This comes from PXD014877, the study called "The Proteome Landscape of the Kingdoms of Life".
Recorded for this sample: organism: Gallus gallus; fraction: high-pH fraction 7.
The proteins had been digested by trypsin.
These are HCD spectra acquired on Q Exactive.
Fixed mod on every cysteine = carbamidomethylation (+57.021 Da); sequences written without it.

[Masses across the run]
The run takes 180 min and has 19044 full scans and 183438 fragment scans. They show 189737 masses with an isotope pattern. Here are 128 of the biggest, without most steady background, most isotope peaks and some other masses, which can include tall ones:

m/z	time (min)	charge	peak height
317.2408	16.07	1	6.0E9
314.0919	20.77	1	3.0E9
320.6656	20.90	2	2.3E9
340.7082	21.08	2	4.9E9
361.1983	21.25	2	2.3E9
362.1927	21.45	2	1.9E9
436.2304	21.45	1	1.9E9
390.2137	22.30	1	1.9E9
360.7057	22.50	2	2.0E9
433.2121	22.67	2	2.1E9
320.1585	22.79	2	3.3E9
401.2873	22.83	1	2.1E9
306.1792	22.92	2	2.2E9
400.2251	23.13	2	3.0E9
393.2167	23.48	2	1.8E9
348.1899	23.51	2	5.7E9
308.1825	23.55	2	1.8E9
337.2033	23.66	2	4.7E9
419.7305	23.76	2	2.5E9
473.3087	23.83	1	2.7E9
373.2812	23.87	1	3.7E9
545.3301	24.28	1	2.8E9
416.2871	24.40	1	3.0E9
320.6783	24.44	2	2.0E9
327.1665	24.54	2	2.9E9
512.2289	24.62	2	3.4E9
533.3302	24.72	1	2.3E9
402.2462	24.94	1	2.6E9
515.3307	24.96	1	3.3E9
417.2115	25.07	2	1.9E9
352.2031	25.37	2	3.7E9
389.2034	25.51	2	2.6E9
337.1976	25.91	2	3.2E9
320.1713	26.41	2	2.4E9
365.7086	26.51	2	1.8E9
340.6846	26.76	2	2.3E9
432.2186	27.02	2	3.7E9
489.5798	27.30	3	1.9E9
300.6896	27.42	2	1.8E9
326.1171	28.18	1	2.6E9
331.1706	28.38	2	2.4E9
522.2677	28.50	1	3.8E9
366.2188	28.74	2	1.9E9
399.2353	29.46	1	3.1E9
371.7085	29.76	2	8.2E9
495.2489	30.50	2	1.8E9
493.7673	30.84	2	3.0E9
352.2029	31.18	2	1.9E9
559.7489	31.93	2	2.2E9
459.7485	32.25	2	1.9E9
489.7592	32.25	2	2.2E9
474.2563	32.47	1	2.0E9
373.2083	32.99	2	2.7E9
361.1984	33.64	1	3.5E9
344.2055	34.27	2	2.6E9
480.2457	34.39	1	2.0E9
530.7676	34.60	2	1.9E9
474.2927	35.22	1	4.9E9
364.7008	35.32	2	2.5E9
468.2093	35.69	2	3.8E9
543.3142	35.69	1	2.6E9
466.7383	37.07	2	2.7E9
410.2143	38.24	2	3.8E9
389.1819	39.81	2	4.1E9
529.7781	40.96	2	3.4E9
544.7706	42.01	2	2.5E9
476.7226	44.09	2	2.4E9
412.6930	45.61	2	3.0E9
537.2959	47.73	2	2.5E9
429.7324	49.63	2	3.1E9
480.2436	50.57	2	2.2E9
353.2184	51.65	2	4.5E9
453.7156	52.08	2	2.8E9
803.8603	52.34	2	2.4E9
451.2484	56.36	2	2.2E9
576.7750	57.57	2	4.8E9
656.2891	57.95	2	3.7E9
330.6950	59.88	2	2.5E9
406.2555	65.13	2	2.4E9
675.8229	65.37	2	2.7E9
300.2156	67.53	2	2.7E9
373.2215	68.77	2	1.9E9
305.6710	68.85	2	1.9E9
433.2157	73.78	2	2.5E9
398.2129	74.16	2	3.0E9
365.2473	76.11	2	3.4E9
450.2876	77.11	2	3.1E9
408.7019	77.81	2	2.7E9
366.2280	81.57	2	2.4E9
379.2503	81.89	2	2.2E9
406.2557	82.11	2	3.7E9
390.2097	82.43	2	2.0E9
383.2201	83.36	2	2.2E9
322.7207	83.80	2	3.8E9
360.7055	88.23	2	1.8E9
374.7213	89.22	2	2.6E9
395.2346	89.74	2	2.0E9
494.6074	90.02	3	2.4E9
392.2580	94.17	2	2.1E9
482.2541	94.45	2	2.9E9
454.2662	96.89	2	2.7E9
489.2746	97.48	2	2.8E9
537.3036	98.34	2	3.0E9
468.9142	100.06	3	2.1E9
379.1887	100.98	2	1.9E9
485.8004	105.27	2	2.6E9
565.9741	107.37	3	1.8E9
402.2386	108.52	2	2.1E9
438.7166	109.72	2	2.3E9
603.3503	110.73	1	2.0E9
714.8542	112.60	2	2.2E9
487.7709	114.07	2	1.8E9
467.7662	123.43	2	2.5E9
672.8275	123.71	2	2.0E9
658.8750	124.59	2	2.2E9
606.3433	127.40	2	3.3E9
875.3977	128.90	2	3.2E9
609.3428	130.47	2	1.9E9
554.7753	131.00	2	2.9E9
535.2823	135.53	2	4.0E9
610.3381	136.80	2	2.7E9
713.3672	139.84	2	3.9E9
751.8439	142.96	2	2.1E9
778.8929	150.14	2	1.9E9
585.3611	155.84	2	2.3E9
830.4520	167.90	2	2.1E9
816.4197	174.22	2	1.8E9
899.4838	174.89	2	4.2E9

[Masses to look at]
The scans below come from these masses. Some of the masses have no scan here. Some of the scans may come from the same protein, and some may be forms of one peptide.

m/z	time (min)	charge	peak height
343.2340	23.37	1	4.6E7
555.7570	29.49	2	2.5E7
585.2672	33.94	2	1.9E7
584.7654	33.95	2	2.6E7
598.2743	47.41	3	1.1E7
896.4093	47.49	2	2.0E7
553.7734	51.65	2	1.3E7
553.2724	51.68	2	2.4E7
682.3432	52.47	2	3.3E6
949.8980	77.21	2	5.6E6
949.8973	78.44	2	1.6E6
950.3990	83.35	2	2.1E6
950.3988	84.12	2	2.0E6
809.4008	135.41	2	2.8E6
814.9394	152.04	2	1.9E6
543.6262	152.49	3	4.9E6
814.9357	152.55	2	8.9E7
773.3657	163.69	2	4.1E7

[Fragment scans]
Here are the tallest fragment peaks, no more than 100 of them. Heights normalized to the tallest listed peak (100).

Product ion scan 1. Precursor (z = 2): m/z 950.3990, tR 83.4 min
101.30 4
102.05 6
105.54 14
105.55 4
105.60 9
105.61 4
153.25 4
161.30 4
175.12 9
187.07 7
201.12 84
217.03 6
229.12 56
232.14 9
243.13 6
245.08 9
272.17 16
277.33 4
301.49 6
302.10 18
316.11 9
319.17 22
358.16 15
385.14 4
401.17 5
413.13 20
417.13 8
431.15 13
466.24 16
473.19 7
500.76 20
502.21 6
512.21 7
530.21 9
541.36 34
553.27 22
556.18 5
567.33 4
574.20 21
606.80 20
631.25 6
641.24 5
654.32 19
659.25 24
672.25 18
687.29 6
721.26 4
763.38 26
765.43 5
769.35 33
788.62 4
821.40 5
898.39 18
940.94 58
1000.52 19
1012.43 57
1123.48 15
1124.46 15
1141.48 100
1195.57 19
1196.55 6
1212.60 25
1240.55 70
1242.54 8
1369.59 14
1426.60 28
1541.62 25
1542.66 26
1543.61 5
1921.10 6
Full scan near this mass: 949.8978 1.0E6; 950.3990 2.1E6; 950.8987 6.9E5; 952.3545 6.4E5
ID: DLEN(+0.98)GEVENEDTSFSGR isolated at M+1
ID confidence: 90%
Alternatives: none close
Protein: Leucine zipper protein 1 (LUZP1, A0A8V0YPS1)
Annotated peaks: y(10) 1141.48 | a(2) 201.12 | y(11) 1240.55 | y(9) 1012.43 | b(2) 229.12 | y(7) 769.35 | y(13) 1426.60 | y(14) 1541.62 | b(6) 659.25 | y(5) 553.27 | y(3) 319.17 | y(6) 654.32 | y(8) 898.39 | internal EN(+0.98)G 302.10 | y(4) 466.24 | y(10)-H2O 1123.48 | b(3) 358.16 | y(12) 1369.59 | y(2) 232.14 | internal EN(+0.98) 245.08 | y(1) 175.12 | b(5) 530.21 | b(4) 473.19 | internal GE 187.07 | b(5)-H2O 512.21 | a(6) 631.25 | internal LE 243.13 | a(5) 502.21 | immonium E 102.05 | b(6)-H2O 641.24 | internal N(+0.98)GEV 401.17

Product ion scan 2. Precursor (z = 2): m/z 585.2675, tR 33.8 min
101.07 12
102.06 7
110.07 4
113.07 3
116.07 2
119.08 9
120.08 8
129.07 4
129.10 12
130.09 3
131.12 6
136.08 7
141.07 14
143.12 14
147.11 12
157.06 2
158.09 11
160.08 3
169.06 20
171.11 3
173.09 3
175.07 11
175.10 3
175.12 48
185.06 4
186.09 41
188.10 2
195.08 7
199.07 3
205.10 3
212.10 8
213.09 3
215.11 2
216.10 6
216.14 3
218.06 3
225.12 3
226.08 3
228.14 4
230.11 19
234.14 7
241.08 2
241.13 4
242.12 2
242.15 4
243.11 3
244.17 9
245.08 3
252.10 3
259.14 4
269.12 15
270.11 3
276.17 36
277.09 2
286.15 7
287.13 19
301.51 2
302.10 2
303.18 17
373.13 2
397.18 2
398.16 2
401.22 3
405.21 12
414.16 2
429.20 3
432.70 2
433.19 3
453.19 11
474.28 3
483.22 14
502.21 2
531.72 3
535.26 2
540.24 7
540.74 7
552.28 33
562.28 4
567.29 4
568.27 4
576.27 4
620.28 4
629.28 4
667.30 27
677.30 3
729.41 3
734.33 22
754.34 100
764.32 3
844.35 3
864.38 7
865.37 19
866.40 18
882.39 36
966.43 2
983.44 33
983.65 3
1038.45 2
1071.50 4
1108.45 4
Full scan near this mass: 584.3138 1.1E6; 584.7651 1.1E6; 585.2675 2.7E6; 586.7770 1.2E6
ID: ANTQSDFETR isolated at M+1
ID confidence: 99%
Alternatives: none close
Protein: Leucine zipper protein 1 (LUZP1, A0A8V0YPS1)
Annotated peaks: y(6) 754.34 | y(1) 175.12 | b(2) 186.09 | y(2) 276.17 | y(7) 882.39 | y(8) 983.44 | y(4) 552.28 | y(5) 667.30 | b(2)-NH3 169.06 | y(7)-NH3 865.37 | b(3) 287.13 | internal TQ 230.11 | b(3)-H2O 269.12 | y(8)-H2O++ 483.22 | immonium Q 101.07 | y(3) 405.21 | a(2) 158.09 | immonium F 120.08 | internal TQ-H2O 212.10 | y(9)-NH3++ 540.74 | y(7)-H2O 864.38 | y(9)-H2O++ 540.24 | immonium E 102.06 | internal NT 216.10 | a(3) 259.14 | b(7) 764.32 | b(3)-NH3 270.11 | y(7)-NH3++ 433.19 | y(7)-H2O++ 432.70 | internal NT-CO 188.10 | b(4)-H2O 397.18 | b(4)-NH3 398.16

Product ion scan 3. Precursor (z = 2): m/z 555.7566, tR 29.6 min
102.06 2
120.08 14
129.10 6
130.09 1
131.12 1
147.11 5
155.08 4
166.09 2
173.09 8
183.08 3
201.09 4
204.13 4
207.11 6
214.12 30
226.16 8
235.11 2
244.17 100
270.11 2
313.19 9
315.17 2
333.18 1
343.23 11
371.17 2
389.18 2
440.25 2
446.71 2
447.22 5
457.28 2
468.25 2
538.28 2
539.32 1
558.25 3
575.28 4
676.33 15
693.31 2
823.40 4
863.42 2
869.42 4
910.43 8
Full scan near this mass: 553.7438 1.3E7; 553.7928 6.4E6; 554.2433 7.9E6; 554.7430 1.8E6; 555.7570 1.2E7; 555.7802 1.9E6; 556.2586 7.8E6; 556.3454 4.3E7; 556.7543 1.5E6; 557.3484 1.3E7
ID: EASFTQNEGK
ID confidence: 99%
Alternatives: none close
Protein: Leucine zipper protein 1 (LUZP1, A0A8V0YPS1)
Annotated peaks: y(6) 676.33 | immonium F 120.08 | y(8) 910.43 | a(2) 173.09 | y(1)-H2O 129.10 | y(4) 447.22 | y(1) 147.11 | y(5) 575.28 | b(2) 201.09 | y(7) 823.40 | y(2) 204.13 | b(2)-H2O 183.08 | y(5)-NH3 558.25 | y(8)-H2O++ 446.71 | b(3)-H2O 270.11 | a(1) 102.06 | y(3)-H2O 315.17 | y(3) 333.18 | y(1)-NH3 130.09

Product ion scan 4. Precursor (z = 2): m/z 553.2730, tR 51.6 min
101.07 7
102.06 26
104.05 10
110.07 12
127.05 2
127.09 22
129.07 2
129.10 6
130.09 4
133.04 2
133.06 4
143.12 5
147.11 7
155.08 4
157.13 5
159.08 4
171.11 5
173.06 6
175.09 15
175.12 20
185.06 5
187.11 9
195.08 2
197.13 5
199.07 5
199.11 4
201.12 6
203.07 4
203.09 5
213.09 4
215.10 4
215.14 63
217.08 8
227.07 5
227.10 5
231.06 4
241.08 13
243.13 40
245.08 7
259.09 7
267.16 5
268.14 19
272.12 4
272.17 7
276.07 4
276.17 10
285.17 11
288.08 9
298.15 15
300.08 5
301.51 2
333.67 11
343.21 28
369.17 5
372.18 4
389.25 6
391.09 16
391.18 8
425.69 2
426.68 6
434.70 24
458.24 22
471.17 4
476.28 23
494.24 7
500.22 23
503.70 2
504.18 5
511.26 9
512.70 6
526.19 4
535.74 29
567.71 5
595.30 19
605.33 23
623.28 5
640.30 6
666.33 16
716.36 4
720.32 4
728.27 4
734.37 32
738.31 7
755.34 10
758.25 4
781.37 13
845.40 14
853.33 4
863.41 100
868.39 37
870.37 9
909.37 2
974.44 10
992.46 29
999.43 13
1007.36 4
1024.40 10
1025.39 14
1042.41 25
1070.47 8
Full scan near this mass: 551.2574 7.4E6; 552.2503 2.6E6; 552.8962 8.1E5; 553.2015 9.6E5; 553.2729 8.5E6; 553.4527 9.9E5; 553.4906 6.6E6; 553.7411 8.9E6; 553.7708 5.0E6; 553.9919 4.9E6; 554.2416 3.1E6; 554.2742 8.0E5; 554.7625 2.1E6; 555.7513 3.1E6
ID: LEEEESLTR
ID confidence: 99%
Alternatives: none close
Protein: Leucine zipper protein 1 (LUZP1, A0A8V0YPS1)
Annotated peaks: y(7) 863.41 | a(2) 215.14 | b(2) 243.13 | y(6) 734.37 | y(8) 992.46 | immonium E 102.06 | y(5) 605.33 | y(4) 476.28 | y(1) 175.12 | y(7)-H2O 845.40 | y(2) 276.17 | y(8)-H2O 974.44 | y(3) 389.25 | y(6)-H2O 716.36 | b(3) 372.18
Probable co-eluting peptide: QRPEEDDGDVAMSDAHDAPR, 4+, precursor 553.49. Ions: y(2) 272.17 | b(2) 285.17 | y(3) 343.21 | y(4) 458.24 | b(4) 511.26 | y(5) 595.30 | b(5) 640.30 | y(6) 666.33 | b(6) 755.34 | y(8) 868.39 | y(9) 999.43 | b(9) 1042.41 | y(10) 1070.47

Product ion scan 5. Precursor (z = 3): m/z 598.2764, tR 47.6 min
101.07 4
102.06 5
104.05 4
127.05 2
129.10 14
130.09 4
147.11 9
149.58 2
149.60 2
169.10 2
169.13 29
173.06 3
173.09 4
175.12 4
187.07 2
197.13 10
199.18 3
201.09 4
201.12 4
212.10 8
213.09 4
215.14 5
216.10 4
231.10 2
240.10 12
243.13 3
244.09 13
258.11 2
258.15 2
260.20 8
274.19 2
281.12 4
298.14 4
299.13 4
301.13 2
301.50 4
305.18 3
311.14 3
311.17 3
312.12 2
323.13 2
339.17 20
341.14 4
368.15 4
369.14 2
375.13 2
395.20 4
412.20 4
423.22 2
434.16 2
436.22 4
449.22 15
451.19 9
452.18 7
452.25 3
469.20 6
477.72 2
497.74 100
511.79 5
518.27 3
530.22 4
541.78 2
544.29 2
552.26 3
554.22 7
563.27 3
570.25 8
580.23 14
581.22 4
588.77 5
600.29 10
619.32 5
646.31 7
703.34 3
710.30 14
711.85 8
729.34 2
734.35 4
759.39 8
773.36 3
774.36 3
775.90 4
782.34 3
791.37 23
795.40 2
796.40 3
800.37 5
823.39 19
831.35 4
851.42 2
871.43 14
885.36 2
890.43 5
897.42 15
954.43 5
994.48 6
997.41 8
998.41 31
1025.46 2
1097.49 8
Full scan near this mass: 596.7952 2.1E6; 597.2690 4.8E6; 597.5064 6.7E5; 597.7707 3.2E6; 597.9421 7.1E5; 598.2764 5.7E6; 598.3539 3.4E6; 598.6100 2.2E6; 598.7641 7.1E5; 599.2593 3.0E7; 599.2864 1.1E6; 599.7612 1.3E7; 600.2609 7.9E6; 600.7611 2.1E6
ID: TNQGEVSDAVGDTQQSR isolated at M+1
ID confidence: 90%
Alternatives: none close
Protein: Leucine zipper protein 1 (LUZP1, A0A8V0YPS1)
Annotated peaks: y(7) 791.37 | y(5) 619.32 | y(8) 890.43 | immonium E 102.06 | y(1) 175.12 | y(6) 734.35 | b(8) 831.35 | b(2) 216.10 | immonium Q 101.07 | b(5) 530.22 | y(7)-H2O isotope 774.36 | y(7)-H2O 773.36 | y(4) 518.27 | b(9)-NH3 885.36

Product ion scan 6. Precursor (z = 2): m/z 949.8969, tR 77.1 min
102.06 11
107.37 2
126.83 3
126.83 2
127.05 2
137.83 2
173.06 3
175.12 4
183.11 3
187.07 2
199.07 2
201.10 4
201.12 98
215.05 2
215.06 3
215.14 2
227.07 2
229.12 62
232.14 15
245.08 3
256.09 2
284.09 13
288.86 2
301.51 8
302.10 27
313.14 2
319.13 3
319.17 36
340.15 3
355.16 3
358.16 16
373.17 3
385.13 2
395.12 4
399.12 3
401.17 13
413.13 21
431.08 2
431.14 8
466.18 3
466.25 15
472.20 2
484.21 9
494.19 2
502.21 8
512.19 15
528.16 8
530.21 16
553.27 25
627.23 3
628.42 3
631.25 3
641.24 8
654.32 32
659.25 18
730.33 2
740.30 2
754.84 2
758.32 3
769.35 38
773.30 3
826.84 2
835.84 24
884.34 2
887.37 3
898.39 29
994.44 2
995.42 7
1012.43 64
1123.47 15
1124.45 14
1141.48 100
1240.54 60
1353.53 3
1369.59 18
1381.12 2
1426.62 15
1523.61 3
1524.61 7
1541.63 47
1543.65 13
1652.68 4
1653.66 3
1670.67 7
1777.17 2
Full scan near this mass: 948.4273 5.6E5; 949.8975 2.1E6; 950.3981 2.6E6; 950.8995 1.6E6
ID: DLEN(+0.98)GEVENEDTSFSGR
ID confidence: 98%
Alternatives: none close
Protein: Leucine zipper protein 1 (LUZP1, A0A8V0YPS1)
Annotated peaks: y(10) 1141.48 | a(2) 201.12 | y(9) 1012.43 | b(2) 229.12 | y(11) 1240.54 | y(14) 1541.63 | y(7) 769.35 | y(3) 319.17 | y(6) 654.32 | y(8) 898.39 | internal EN(+0.98)G 302.10 | y(5) 553.27 | y(15)++ 835.84 | y(12) 1369.59 | b(6) 659.25 | b(5) 530.21 | b(3) 358.16 | b(5)-H2O 512.19 | y(10)-H2O 1123.47 | y(2) 232.14 | y(10)-NH3 1124.45 | internal EN(+0.98)G-H2O 284.09 | internal N(+0.98)GEV 401.17 | immonium E 102.06 | internal EN(+0.98)GE 431.14 | b(6)-H2O 641.24 | a(5) 502.21 | y(14)-NH3 1524.61 | y(15) 1670.67 | y(1) 175.12 | y(15)-H2O 1652.68 | b(7) 758.32 | a(6) 631.25 | y(15)-NH3 1653.66 | internal N(+0.98)G 173.06 | b(3)-H2O 340.15 | b(8) 887.37 | internal EN(+0.98) 245.08 | y(15)-H2O++ 826.84 | internal EVEN 472.20 | internal GE 187.07 | internal EN(+0.98)-H2O 227.07

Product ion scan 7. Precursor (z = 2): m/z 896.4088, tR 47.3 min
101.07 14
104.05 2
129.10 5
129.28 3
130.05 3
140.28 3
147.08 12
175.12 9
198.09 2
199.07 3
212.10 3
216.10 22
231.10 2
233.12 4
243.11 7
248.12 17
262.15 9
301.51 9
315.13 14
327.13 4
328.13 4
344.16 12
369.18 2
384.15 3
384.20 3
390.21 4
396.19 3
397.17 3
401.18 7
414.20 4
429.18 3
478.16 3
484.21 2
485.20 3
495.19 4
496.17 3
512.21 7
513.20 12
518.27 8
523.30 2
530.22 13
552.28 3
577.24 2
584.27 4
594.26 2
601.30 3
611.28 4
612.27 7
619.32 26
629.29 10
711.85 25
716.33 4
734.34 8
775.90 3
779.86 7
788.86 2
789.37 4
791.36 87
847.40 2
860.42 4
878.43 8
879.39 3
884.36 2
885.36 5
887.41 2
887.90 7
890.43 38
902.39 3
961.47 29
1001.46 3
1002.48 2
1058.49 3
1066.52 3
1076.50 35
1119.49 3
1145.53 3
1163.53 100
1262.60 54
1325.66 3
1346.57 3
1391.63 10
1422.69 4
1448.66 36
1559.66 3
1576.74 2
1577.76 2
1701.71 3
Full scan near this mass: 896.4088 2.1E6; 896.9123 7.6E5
ID: TNQGEVSDAVGDTQQSR
ID confidence: 99%
Alternatives: none close
Protein: Leucine zipper protein 1 (LUZP1, A0A8V0YPS1)
Annotated peaks: y(11) 1163.53 | y(7) 791.36 | y(12) 1262.60 | y(8) 890.43 | y(14) 1448.66 | y(10) 1076.50 | y(9) 961.47 | y(5) 619.32 | b(2) 216.10 | immonium Q 101.07 | internal QGE 315.13 | b(5) 530.22 | b(3) 344.16 | b(5)-NH3 513.20 | y(13) 1391.63 | b(6) 629.29 | y(1) 175.12 | y(2) 262.15 | y(4) 518.27 | y(6) 734.34 | b(4) 401.18 | b(5)-H2O 512.21 | y(15)-H2O++ 779.86 | parent-NH3++ 887.90 | internal NQ 243.11 | b(6)-NH3 612.27 | b(9)-NH3 885.36 | y(3) 390.21 | internal QGEV 414.20 | b(3)-NH3 327.13 | b(6)-H2O 611.28 | b(9) 902.39 | b(2)-NH3 199.07 | y(11)-H2O 1145.53 | b(4)-NH3 384.15 | b(10) 1001.46 | internal NQGE 429.18 | y(5)-H2O 601.30 | y(15)++ 788.86 | b(2)-H2O 198.09 | parent-H2O++ 887.41 | y(15) 1576.74

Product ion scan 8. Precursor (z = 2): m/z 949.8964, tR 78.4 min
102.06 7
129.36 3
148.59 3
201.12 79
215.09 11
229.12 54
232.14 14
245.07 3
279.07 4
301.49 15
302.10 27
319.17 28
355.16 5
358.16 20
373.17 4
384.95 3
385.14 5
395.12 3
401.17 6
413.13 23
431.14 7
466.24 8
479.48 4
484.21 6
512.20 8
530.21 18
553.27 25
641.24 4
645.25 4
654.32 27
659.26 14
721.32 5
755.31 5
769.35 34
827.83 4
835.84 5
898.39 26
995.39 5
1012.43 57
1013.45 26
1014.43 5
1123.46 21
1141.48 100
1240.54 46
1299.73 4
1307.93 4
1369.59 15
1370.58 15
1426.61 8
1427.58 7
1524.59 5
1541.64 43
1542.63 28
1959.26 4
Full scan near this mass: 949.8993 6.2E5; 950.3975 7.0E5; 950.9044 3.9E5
The same precursor as scan 6. Recurring here: scan 6's y(7), y(8), y(9), y(10), y(11), y(12), y(14) and y(15)++.
ID: DLEN(+0.98)GEVENEDTSFSGR
ID confidence: 98%
Alternatives: none close
Protein: Leucine zipper protein 1 (LUZP1, A0A8V0YPS1)
Annotated peaks: y(10) 1141.48 | a(2) 201.12 | y(9) 1012.43 | b(2) 229.12 | y(11) 1240.54 | y(14) 1541.64 | y(7) 769.35 | y(3) 319.17 | internal EN(+0.98)G 302.10 | y(6) 654.32 | y(8) 898.39 | y(5) 553.27 | y(10)-H2O 1123.46 | b(3) 358.16 | b(5) 530.21 | y(12) 1369.59 | b(6) 659.26 | y(2) 232.14 | y(13) 1426.61 | b(5)-H2O 512.20 | y(4) 466.24 | immonium E 102.06 | internal EN(+0.98)GE 431.14 | internal N(+0.98)GEV 401.17 | y(15)++ 835.84 | y(14)-NH3 1524.59 | b(6)-H2O 641.24

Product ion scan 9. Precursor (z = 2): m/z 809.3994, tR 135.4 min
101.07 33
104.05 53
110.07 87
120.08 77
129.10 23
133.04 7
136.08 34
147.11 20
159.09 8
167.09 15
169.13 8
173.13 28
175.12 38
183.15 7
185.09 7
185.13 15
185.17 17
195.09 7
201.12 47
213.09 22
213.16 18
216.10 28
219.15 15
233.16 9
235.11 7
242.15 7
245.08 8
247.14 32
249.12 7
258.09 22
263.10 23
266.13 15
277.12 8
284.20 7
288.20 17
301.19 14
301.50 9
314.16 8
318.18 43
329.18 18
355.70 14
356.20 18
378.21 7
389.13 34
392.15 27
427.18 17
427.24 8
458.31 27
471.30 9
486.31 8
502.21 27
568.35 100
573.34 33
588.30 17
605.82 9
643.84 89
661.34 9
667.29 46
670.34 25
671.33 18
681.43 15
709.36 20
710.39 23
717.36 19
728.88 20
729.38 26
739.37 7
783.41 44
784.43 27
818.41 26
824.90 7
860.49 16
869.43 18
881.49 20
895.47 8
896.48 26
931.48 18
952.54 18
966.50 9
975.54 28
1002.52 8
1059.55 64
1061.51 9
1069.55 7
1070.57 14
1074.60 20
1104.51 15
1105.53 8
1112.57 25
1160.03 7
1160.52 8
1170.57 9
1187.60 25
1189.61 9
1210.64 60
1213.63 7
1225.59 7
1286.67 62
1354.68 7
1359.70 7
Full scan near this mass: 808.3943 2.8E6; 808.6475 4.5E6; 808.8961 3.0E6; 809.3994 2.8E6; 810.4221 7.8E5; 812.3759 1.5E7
ID: FDELCAAELPPNLK isolated at M+1
ID confidence: 85%
Alternatives: none close
Protein: Large ribosomal subunit protein mL50 (MRPL50, Q5ZLC1)
Annotated peaks: y(5) 568.35 | immonium F 120.08 | b(3) 392.15 | y(10) 1112.57 | b(2) 263.10 | y(1)-H2O 129.10 | y(1) 147.11 | y(9) 952.54 | y(6) 681.43 | y(4) 471.30 | a(2) 235.11 | immonium C(cam) 133.04

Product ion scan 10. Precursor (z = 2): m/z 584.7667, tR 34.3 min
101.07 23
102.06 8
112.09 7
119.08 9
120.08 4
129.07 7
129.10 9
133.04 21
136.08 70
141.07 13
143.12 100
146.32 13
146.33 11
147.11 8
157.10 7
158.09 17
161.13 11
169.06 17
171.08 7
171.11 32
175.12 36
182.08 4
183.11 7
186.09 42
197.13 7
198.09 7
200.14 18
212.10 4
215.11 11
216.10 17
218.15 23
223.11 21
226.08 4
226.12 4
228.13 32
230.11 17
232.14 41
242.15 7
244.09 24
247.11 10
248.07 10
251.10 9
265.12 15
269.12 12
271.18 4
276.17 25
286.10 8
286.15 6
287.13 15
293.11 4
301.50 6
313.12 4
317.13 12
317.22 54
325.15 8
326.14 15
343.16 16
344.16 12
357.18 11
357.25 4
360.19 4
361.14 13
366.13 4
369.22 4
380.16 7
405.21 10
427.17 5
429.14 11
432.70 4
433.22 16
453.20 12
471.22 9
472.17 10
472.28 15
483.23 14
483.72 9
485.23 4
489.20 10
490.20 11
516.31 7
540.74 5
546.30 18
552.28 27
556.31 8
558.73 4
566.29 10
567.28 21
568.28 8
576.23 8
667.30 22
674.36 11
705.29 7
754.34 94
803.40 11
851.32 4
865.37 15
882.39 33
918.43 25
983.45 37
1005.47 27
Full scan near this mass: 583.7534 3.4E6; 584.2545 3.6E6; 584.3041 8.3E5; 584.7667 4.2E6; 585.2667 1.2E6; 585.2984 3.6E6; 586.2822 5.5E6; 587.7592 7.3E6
ID: ANTQSDFETR
ID confidence: 99%
Alternatives: none close
Protein: Leucine zipper protein 1 (LUZP1, A0A8V0YPS1)
Annotated peaks: y(6) 754.34 | b(2) 186.09 | y(8) 983.45 | y(1) 175.12 | y(7) 882.39 | y(4) 552.28 | y(2) 276.17 | immonium Q 101.07 | y(5) 667.30 | a(2) 158.09 | b(2)-NH3 169.06 | y(7)-NH3 865.37 | b(3) 287.13 | b(3)-H2O 269.12 | internal NTQ 344.16 | y(3) 405.21 | y(8)-NH3++ 483.72 | y(5)-H2O++ 325.15 | immonium E 102.06 | immonium R-NH3 112.09 | immonium F 120.08 | y(7)-H2O++ 432.70

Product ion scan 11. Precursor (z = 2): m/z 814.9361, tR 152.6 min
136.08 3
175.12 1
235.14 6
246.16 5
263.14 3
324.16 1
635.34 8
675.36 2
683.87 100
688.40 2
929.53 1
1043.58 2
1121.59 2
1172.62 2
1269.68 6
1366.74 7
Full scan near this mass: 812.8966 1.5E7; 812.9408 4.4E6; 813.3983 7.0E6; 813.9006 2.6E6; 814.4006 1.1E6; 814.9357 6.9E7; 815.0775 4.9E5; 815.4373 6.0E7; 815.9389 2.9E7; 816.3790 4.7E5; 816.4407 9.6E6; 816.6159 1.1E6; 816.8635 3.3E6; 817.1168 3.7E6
ID: YVPPENIQSILEAR
ID confidence: 99%
Alternatives: none close
Protein: Large ribosomal subunit protein mL50 (MRPL50, Q5ZLC1)
Annotated peaks: y(12)++ 683.87 | y(11)++ 635.34 | y(12) 1366.74 | y(11) 1269.68 | a(2) 235.14 | y(2) 246.16 | immonium Y 136.08 | b(2) 263.14 | y(9) 1043.58 | y(12)-NH3++ 675.36 | y(6) 688.40 | y(10) 1172.62 | y(1) 175.12 | y(8) 929.53 | internal PPE 324.16

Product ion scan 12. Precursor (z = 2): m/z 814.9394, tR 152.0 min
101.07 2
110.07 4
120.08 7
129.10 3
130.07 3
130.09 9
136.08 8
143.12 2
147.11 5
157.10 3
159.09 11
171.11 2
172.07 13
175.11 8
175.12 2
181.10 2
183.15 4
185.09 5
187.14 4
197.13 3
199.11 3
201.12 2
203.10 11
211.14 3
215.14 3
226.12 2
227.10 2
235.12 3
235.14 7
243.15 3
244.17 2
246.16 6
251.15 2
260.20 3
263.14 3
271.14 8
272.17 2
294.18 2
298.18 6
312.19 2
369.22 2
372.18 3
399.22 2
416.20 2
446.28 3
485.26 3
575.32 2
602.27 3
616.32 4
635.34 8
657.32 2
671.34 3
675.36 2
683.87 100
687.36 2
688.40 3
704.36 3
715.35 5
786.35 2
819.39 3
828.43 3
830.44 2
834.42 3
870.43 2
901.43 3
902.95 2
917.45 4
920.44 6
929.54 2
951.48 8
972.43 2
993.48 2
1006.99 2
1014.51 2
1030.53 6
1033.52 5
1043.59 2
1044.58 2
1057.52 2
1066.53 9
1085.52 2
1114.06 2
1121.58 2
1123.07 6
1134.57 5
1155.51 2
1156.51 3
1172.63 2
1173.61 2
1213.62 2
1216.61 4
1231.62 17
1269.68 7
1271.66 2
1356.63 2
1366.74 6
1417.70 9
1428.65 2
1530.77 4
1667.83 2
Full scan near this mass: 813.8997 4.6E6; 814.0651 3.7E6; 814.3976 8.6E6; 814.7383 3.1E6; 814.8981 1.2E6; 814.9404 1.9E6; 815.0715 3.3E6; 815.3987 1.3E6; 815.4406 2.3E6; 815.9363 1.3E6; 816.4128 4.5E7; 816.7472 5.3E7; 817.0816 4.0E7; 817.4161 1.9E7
Same precursor as scan 11. Recurring here: that scan's y(6), y(8), y(9), y(10), y(11), y(11)++, y(12) and y(12)++.
ID: YVPPENIQSILEAR
ID confidence: 99%
Alternatives: none close
Protein: Large ribosomal subunit protein mL50 (MRPL50, Q5ZLC1)
Annotated peaks: y(12)++ 683.87 | y(11)++ 635.34 | immonium Y 136.08 | a(2) 235.14 | y(11) 1269.68 | y(2) 246.16 | y(12) 1366.74 | b(2) 263.14 | y(6) 688.40 | y(12)-NH3++ 675.36 | y(9) 1043.59 | internal VPP 294.18 | y(10) 1172.63 | immonium Q 101.07 | y(1) 175.12 | y(8) 929.54

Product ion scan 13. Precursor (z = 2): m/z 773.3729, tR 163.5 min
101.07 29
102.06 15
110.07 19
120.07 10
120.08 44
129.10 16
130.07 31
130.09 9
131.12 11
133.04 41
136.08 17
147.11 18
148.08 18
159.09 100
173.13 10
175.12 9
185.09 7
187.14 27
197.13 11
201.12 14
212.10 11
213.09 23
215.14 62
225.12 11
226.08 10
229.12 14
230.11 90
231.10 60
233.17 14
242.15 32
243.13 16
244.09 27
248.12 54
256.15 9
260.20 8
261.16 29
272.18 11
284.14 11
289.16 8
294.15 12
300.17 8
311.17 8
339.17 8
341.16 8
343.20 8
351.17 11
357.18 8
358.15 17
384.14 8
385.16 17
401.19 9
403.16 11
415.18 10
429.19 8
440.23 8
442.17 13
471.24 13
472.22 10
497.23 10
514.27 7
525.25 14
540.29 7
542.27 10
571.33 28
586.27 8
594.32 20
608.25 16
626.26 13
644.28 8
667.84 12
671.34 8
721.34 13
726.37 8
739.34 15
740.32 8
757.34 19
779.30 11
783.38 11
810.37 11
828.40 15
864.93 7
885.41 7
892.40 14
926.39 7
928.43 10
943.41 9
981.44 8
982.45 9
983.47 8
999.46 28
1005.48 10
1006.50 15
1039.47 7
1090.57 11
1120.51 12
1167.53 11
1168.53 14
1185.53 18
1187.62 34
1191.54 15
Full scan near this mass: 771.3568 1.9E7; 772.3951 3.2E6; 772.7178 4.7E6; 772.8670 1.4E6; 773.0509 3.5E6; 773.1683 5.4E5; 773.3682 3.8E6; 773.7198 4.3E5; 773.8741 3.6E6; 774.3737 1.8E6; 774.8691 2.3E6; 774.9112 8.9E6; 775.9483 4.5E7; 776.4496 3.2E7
ID: EICGPSLAGNWLQT
ID confidence: 99%
Alternatives: none close
Protein: Large ribosomal subunit protein mL50 (MRPL50, Q5ZLC1)
Annotated peaks: immonium W 159.09 | y(2)-H2O 230.11 | a(2) 215.14 | y(2)-NH3 231.10 | y(2) 248.12 | immonium C(cam) 133.04 | internal LAG 242.15 | immonium Q 101.07 | b(10) 999.46 | b(11) 1185.53 | internal GNW 358.15 | b(3)-H2O 385.16 | b(2) 243.13 | b(7)-H2O 739.34 | b(8) 828.40 | a(1) 102.06 | b(11)-NH3 1168.53 | internal GNWL 471.24 | b(6)-H2O 626.26 | b(4)-H2O 442.17 | b(2)-H2O 225.12 | b(11)-H2O 1167.53 | b(8)-H2O 810.37 | b(3) 403.16 | y(1) 120.07 | internal NWLQ 542.27 | b(10)-H2O isotope 982.45 | y(3)-H2O 343.20 | b(6) 644.28 | b(10)-H2O 981.44 | internal AGNW 429.19 | b(9) 885.41

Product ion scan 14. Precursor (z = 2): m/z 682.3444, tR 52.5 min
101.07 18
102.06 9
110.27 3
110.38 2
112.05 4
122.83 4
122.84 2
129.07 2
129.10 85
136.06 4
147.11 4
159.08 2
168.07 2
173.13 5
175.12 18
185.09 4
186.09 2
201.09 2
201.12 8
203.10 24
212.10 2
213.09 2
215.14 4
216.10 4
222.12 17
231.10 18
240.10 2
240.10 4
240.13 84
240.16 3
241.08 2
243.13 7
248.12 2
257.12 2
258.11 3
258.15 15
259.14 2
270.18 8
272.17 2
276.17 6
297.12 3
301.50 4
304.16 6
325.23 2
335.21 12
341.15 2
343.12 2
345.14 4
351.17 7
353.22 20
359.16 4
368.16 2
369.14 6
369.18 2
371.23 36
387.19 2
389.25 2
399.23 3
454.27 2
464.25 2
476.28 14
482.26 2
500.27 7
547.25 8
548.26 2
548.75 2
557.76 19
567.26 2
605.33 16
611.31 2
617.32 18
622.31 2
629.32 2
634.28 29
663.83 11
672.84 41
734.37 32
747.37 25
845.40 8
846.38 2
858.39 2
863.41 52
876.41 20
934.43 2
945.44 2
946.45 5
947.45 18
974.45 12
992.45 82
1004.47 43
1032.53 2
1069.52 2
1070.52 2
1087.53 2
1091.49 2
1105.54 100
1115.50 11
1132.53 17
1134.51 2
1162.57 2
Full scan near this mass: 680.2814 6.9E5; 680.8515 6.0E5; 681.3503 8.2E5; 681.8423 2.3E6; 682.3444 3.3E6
ID: EKLEEEESLTR isolated at M+1
ID confidence: 99%
Alternatives: none close
Protein: Leucine zipper protein 1 (LUZP1, A0A8V0YPS1)
Annotated peaks: y(9) 1105.54 | b(2)-H2O 240.13 | y(8) 992.45 | y(7) 863.41 | parent-H2O++ 672.84 | b(3) 371.23 | y(6) 734.37 | b(3)-H2O 353.22 | y(10)++ 617.32 | y(1) 175.12 | y(5) 605.33 | b(2) 258.15 | y(4) 476.28 | a(1) 102.06 | internal SL 201.12 | y(7)-H2O 845.40 | b(4) 500.27 | internal LE 243.13 | y(2) 276.17 | internal SL-CO 173.13 | internal LT 215.14 | y(7)-NH3 846.38 | b(5)-H2O 611.31 | y(3) 389.25 | y(2)-NH3 259.14 | b(5) 629.32

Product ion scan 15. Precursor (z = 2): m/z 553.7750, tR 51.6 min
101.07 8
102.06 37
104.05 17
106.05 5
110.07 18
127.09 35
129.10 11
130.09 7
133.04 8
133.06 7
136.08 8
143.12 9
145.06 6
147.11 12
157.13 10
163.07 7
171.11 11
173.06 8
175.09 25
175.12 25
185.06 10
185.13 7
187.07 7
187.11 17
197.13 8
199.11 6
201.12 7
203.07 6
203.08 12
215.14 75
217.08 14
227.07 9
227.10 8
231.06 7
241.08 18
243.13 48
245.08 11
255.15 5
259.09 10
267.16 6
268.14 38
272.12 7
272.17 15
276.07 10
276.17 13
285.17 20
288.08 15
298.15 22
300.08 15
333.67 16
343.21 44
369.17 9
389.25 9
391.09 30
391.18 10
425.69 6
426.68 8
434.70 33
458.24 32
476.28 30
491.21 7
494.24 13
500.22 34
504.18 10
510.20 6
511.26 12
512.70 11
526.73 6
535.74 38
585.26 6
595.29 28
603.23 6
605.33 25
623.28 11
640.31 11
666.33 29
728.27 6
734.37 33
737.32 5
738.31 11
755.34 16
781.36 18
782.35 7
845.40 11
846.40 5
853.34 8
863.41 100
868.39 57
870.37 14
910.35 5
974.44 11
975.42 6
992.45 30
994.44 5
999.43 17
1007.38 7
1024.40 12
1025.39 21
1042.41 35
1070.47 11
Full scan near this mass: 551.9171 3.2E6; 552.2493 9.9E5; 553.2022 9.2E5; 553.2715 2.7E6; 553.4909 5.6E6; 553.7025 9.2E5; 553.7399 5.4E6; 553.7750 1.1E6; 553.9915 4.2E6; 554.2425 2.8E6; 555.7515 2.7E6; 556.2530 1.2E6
ID: LEEEESLTR isolated at M+1
ID confidence: 99%
Alternatives: none close
Protein: Leucine zipper protein 1 (LUZP1, A0A8V0YPS1)
Annotated peaks: y(7) 863.41 | a(2) 215.14 | b(2) 243.13 | immonium E 102.06 | y(6) 734.37 | y(8) 992.45 | y(4) 476.28 | y(5) 605.33 | y(1) 175.12 | y(2) 276.17 | y(8)-H2O 974.44 | y(7)-H2O 845.40 | y(3) 389.25 | y(8)-NH3 975.42

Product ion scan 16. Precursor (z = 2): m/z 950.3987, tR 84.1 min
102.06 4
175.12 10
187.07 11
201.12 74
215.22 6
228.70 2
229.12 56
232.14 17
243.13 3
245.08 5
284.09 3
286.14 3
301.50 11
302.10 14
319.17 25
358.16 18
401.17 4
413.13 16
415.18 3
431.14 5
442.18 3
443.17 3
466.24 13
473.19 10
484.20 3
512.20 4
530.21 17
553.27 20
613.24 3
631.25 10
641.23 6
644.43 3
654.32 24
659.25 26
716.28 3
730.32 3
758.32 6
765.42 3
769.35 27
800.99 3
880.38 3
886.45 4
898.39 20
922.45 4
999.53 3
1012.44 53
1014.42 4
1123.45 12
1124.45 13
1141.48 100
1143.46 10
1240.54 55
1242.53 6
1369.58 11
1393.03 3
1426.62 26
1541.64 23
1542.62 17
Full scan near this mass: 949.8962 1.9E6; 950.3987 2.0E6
ID: DLEN(+0.98)GEVENEDTSFSGR isolated at M+1
ID confidence: 90%
Alternatives: none close
Protein: Leucine zipper protein 1 (LUZP1, A0A8V0YPS1)
Annotated peaks: y(10) 1141.48 | a(2) 201.12 | b(2) 229.12 | y(11) 1240.54 | y(9) 1012.44 | y(7) 769.35 | y(13) 1426.62 | b(6) 659.25 | y(3) 319.17 | y(6) 654.32 | y(14) 1541.64 | y(8) 898.39 | y(5) 553.27 | b(3) 358.16 | b(5) 530.21 | y(2) 232.14 | internal EN(+0.98)G 302.10 | y(4) 466.24 | y(10)-NH3 1124.45 | y(12) 1369.58 | internal GE 187.07 | b(4) 473.19 | y(1) 175.12 | b(7) 758.32 | internal EN(+0.98) 245.08 | internal EN(+0.98)GE 431.14 | immonium E 102.06 | internal N(+0.98)GEV 401.17 | b(5)-H2O 512.20 | internal EN(+0.98)G-H2O 284.09 | internal LEN(+0.98)G 415.18 | y(8)-H2O 880.38 | internal GEV 286.14 | internal LE 243.13

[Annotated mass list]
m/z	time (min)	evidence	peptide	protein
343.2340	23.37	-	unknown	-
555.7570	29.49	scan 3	EASFTQNEGK	LUZP1
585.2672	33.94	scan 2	ANTQSDFETR isolated at M+1	LUZP1
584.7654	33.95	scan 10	ANTQSDFETR	LUZP1
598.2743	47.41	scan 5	TNQGEVSDAVGDTQQSR isolated at M+1	LUZP1
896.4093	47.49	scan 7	TNQGEVSDAVGDTQQSR	LUZP1
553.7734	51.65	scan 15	LEEEESLTR isolated at M+1	LUZP1
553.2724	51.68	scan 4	LEEEESLTR	LUZP1
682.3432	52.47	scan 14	EKLEEEESLTR isolated at M+1	LUZP1
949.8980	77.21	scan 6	DLEN(+0.98)GEVENEDTSFSGR	LUZP1
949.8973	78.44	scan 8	DLEN(+0.98)GEVENEDTSFSGR	LUZP1
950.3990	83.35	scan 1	DLEN(+0.98)GEVENEDTSFSGR isolated at M+1	LUZP1
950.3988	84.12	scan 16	DLEN(+0.98)GEVENEDTSFSGR isolated at M+1	LUZP1
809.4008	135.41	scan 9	FDELCAAELPPNLK isolated at M+1	MRPL50
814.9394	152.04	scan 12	YVPPENIQSILEAR	MRPL50
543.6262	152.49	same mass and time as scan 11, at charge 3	YVPPENIQSILEAR	MRPL50
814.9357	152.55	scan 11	YVPPENIQSILEAR	MRPL50
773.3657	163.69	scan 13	EICGPSLAGNWLQT	MRPL50

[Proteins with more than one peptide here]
- Scans 1, 2, 3, 4, 5, 6, 7, 8, 10, 14, 15 and 16: 6 peptides of Leucine zipper protein 1 (LUZP1, A0A8V0YPS1). These scans cover residues 93-103, 361-377, 475-484, 557-573 and 704-713 of its 1111 residues.
- Scans 9, 11, 12 and 13: 3 peptides of Large ribosomal subunit protein mL50 (MRPL50, Q5ZLC1). These scans cover residues 63-76, 79-92 and 143-156 of its 161 residues.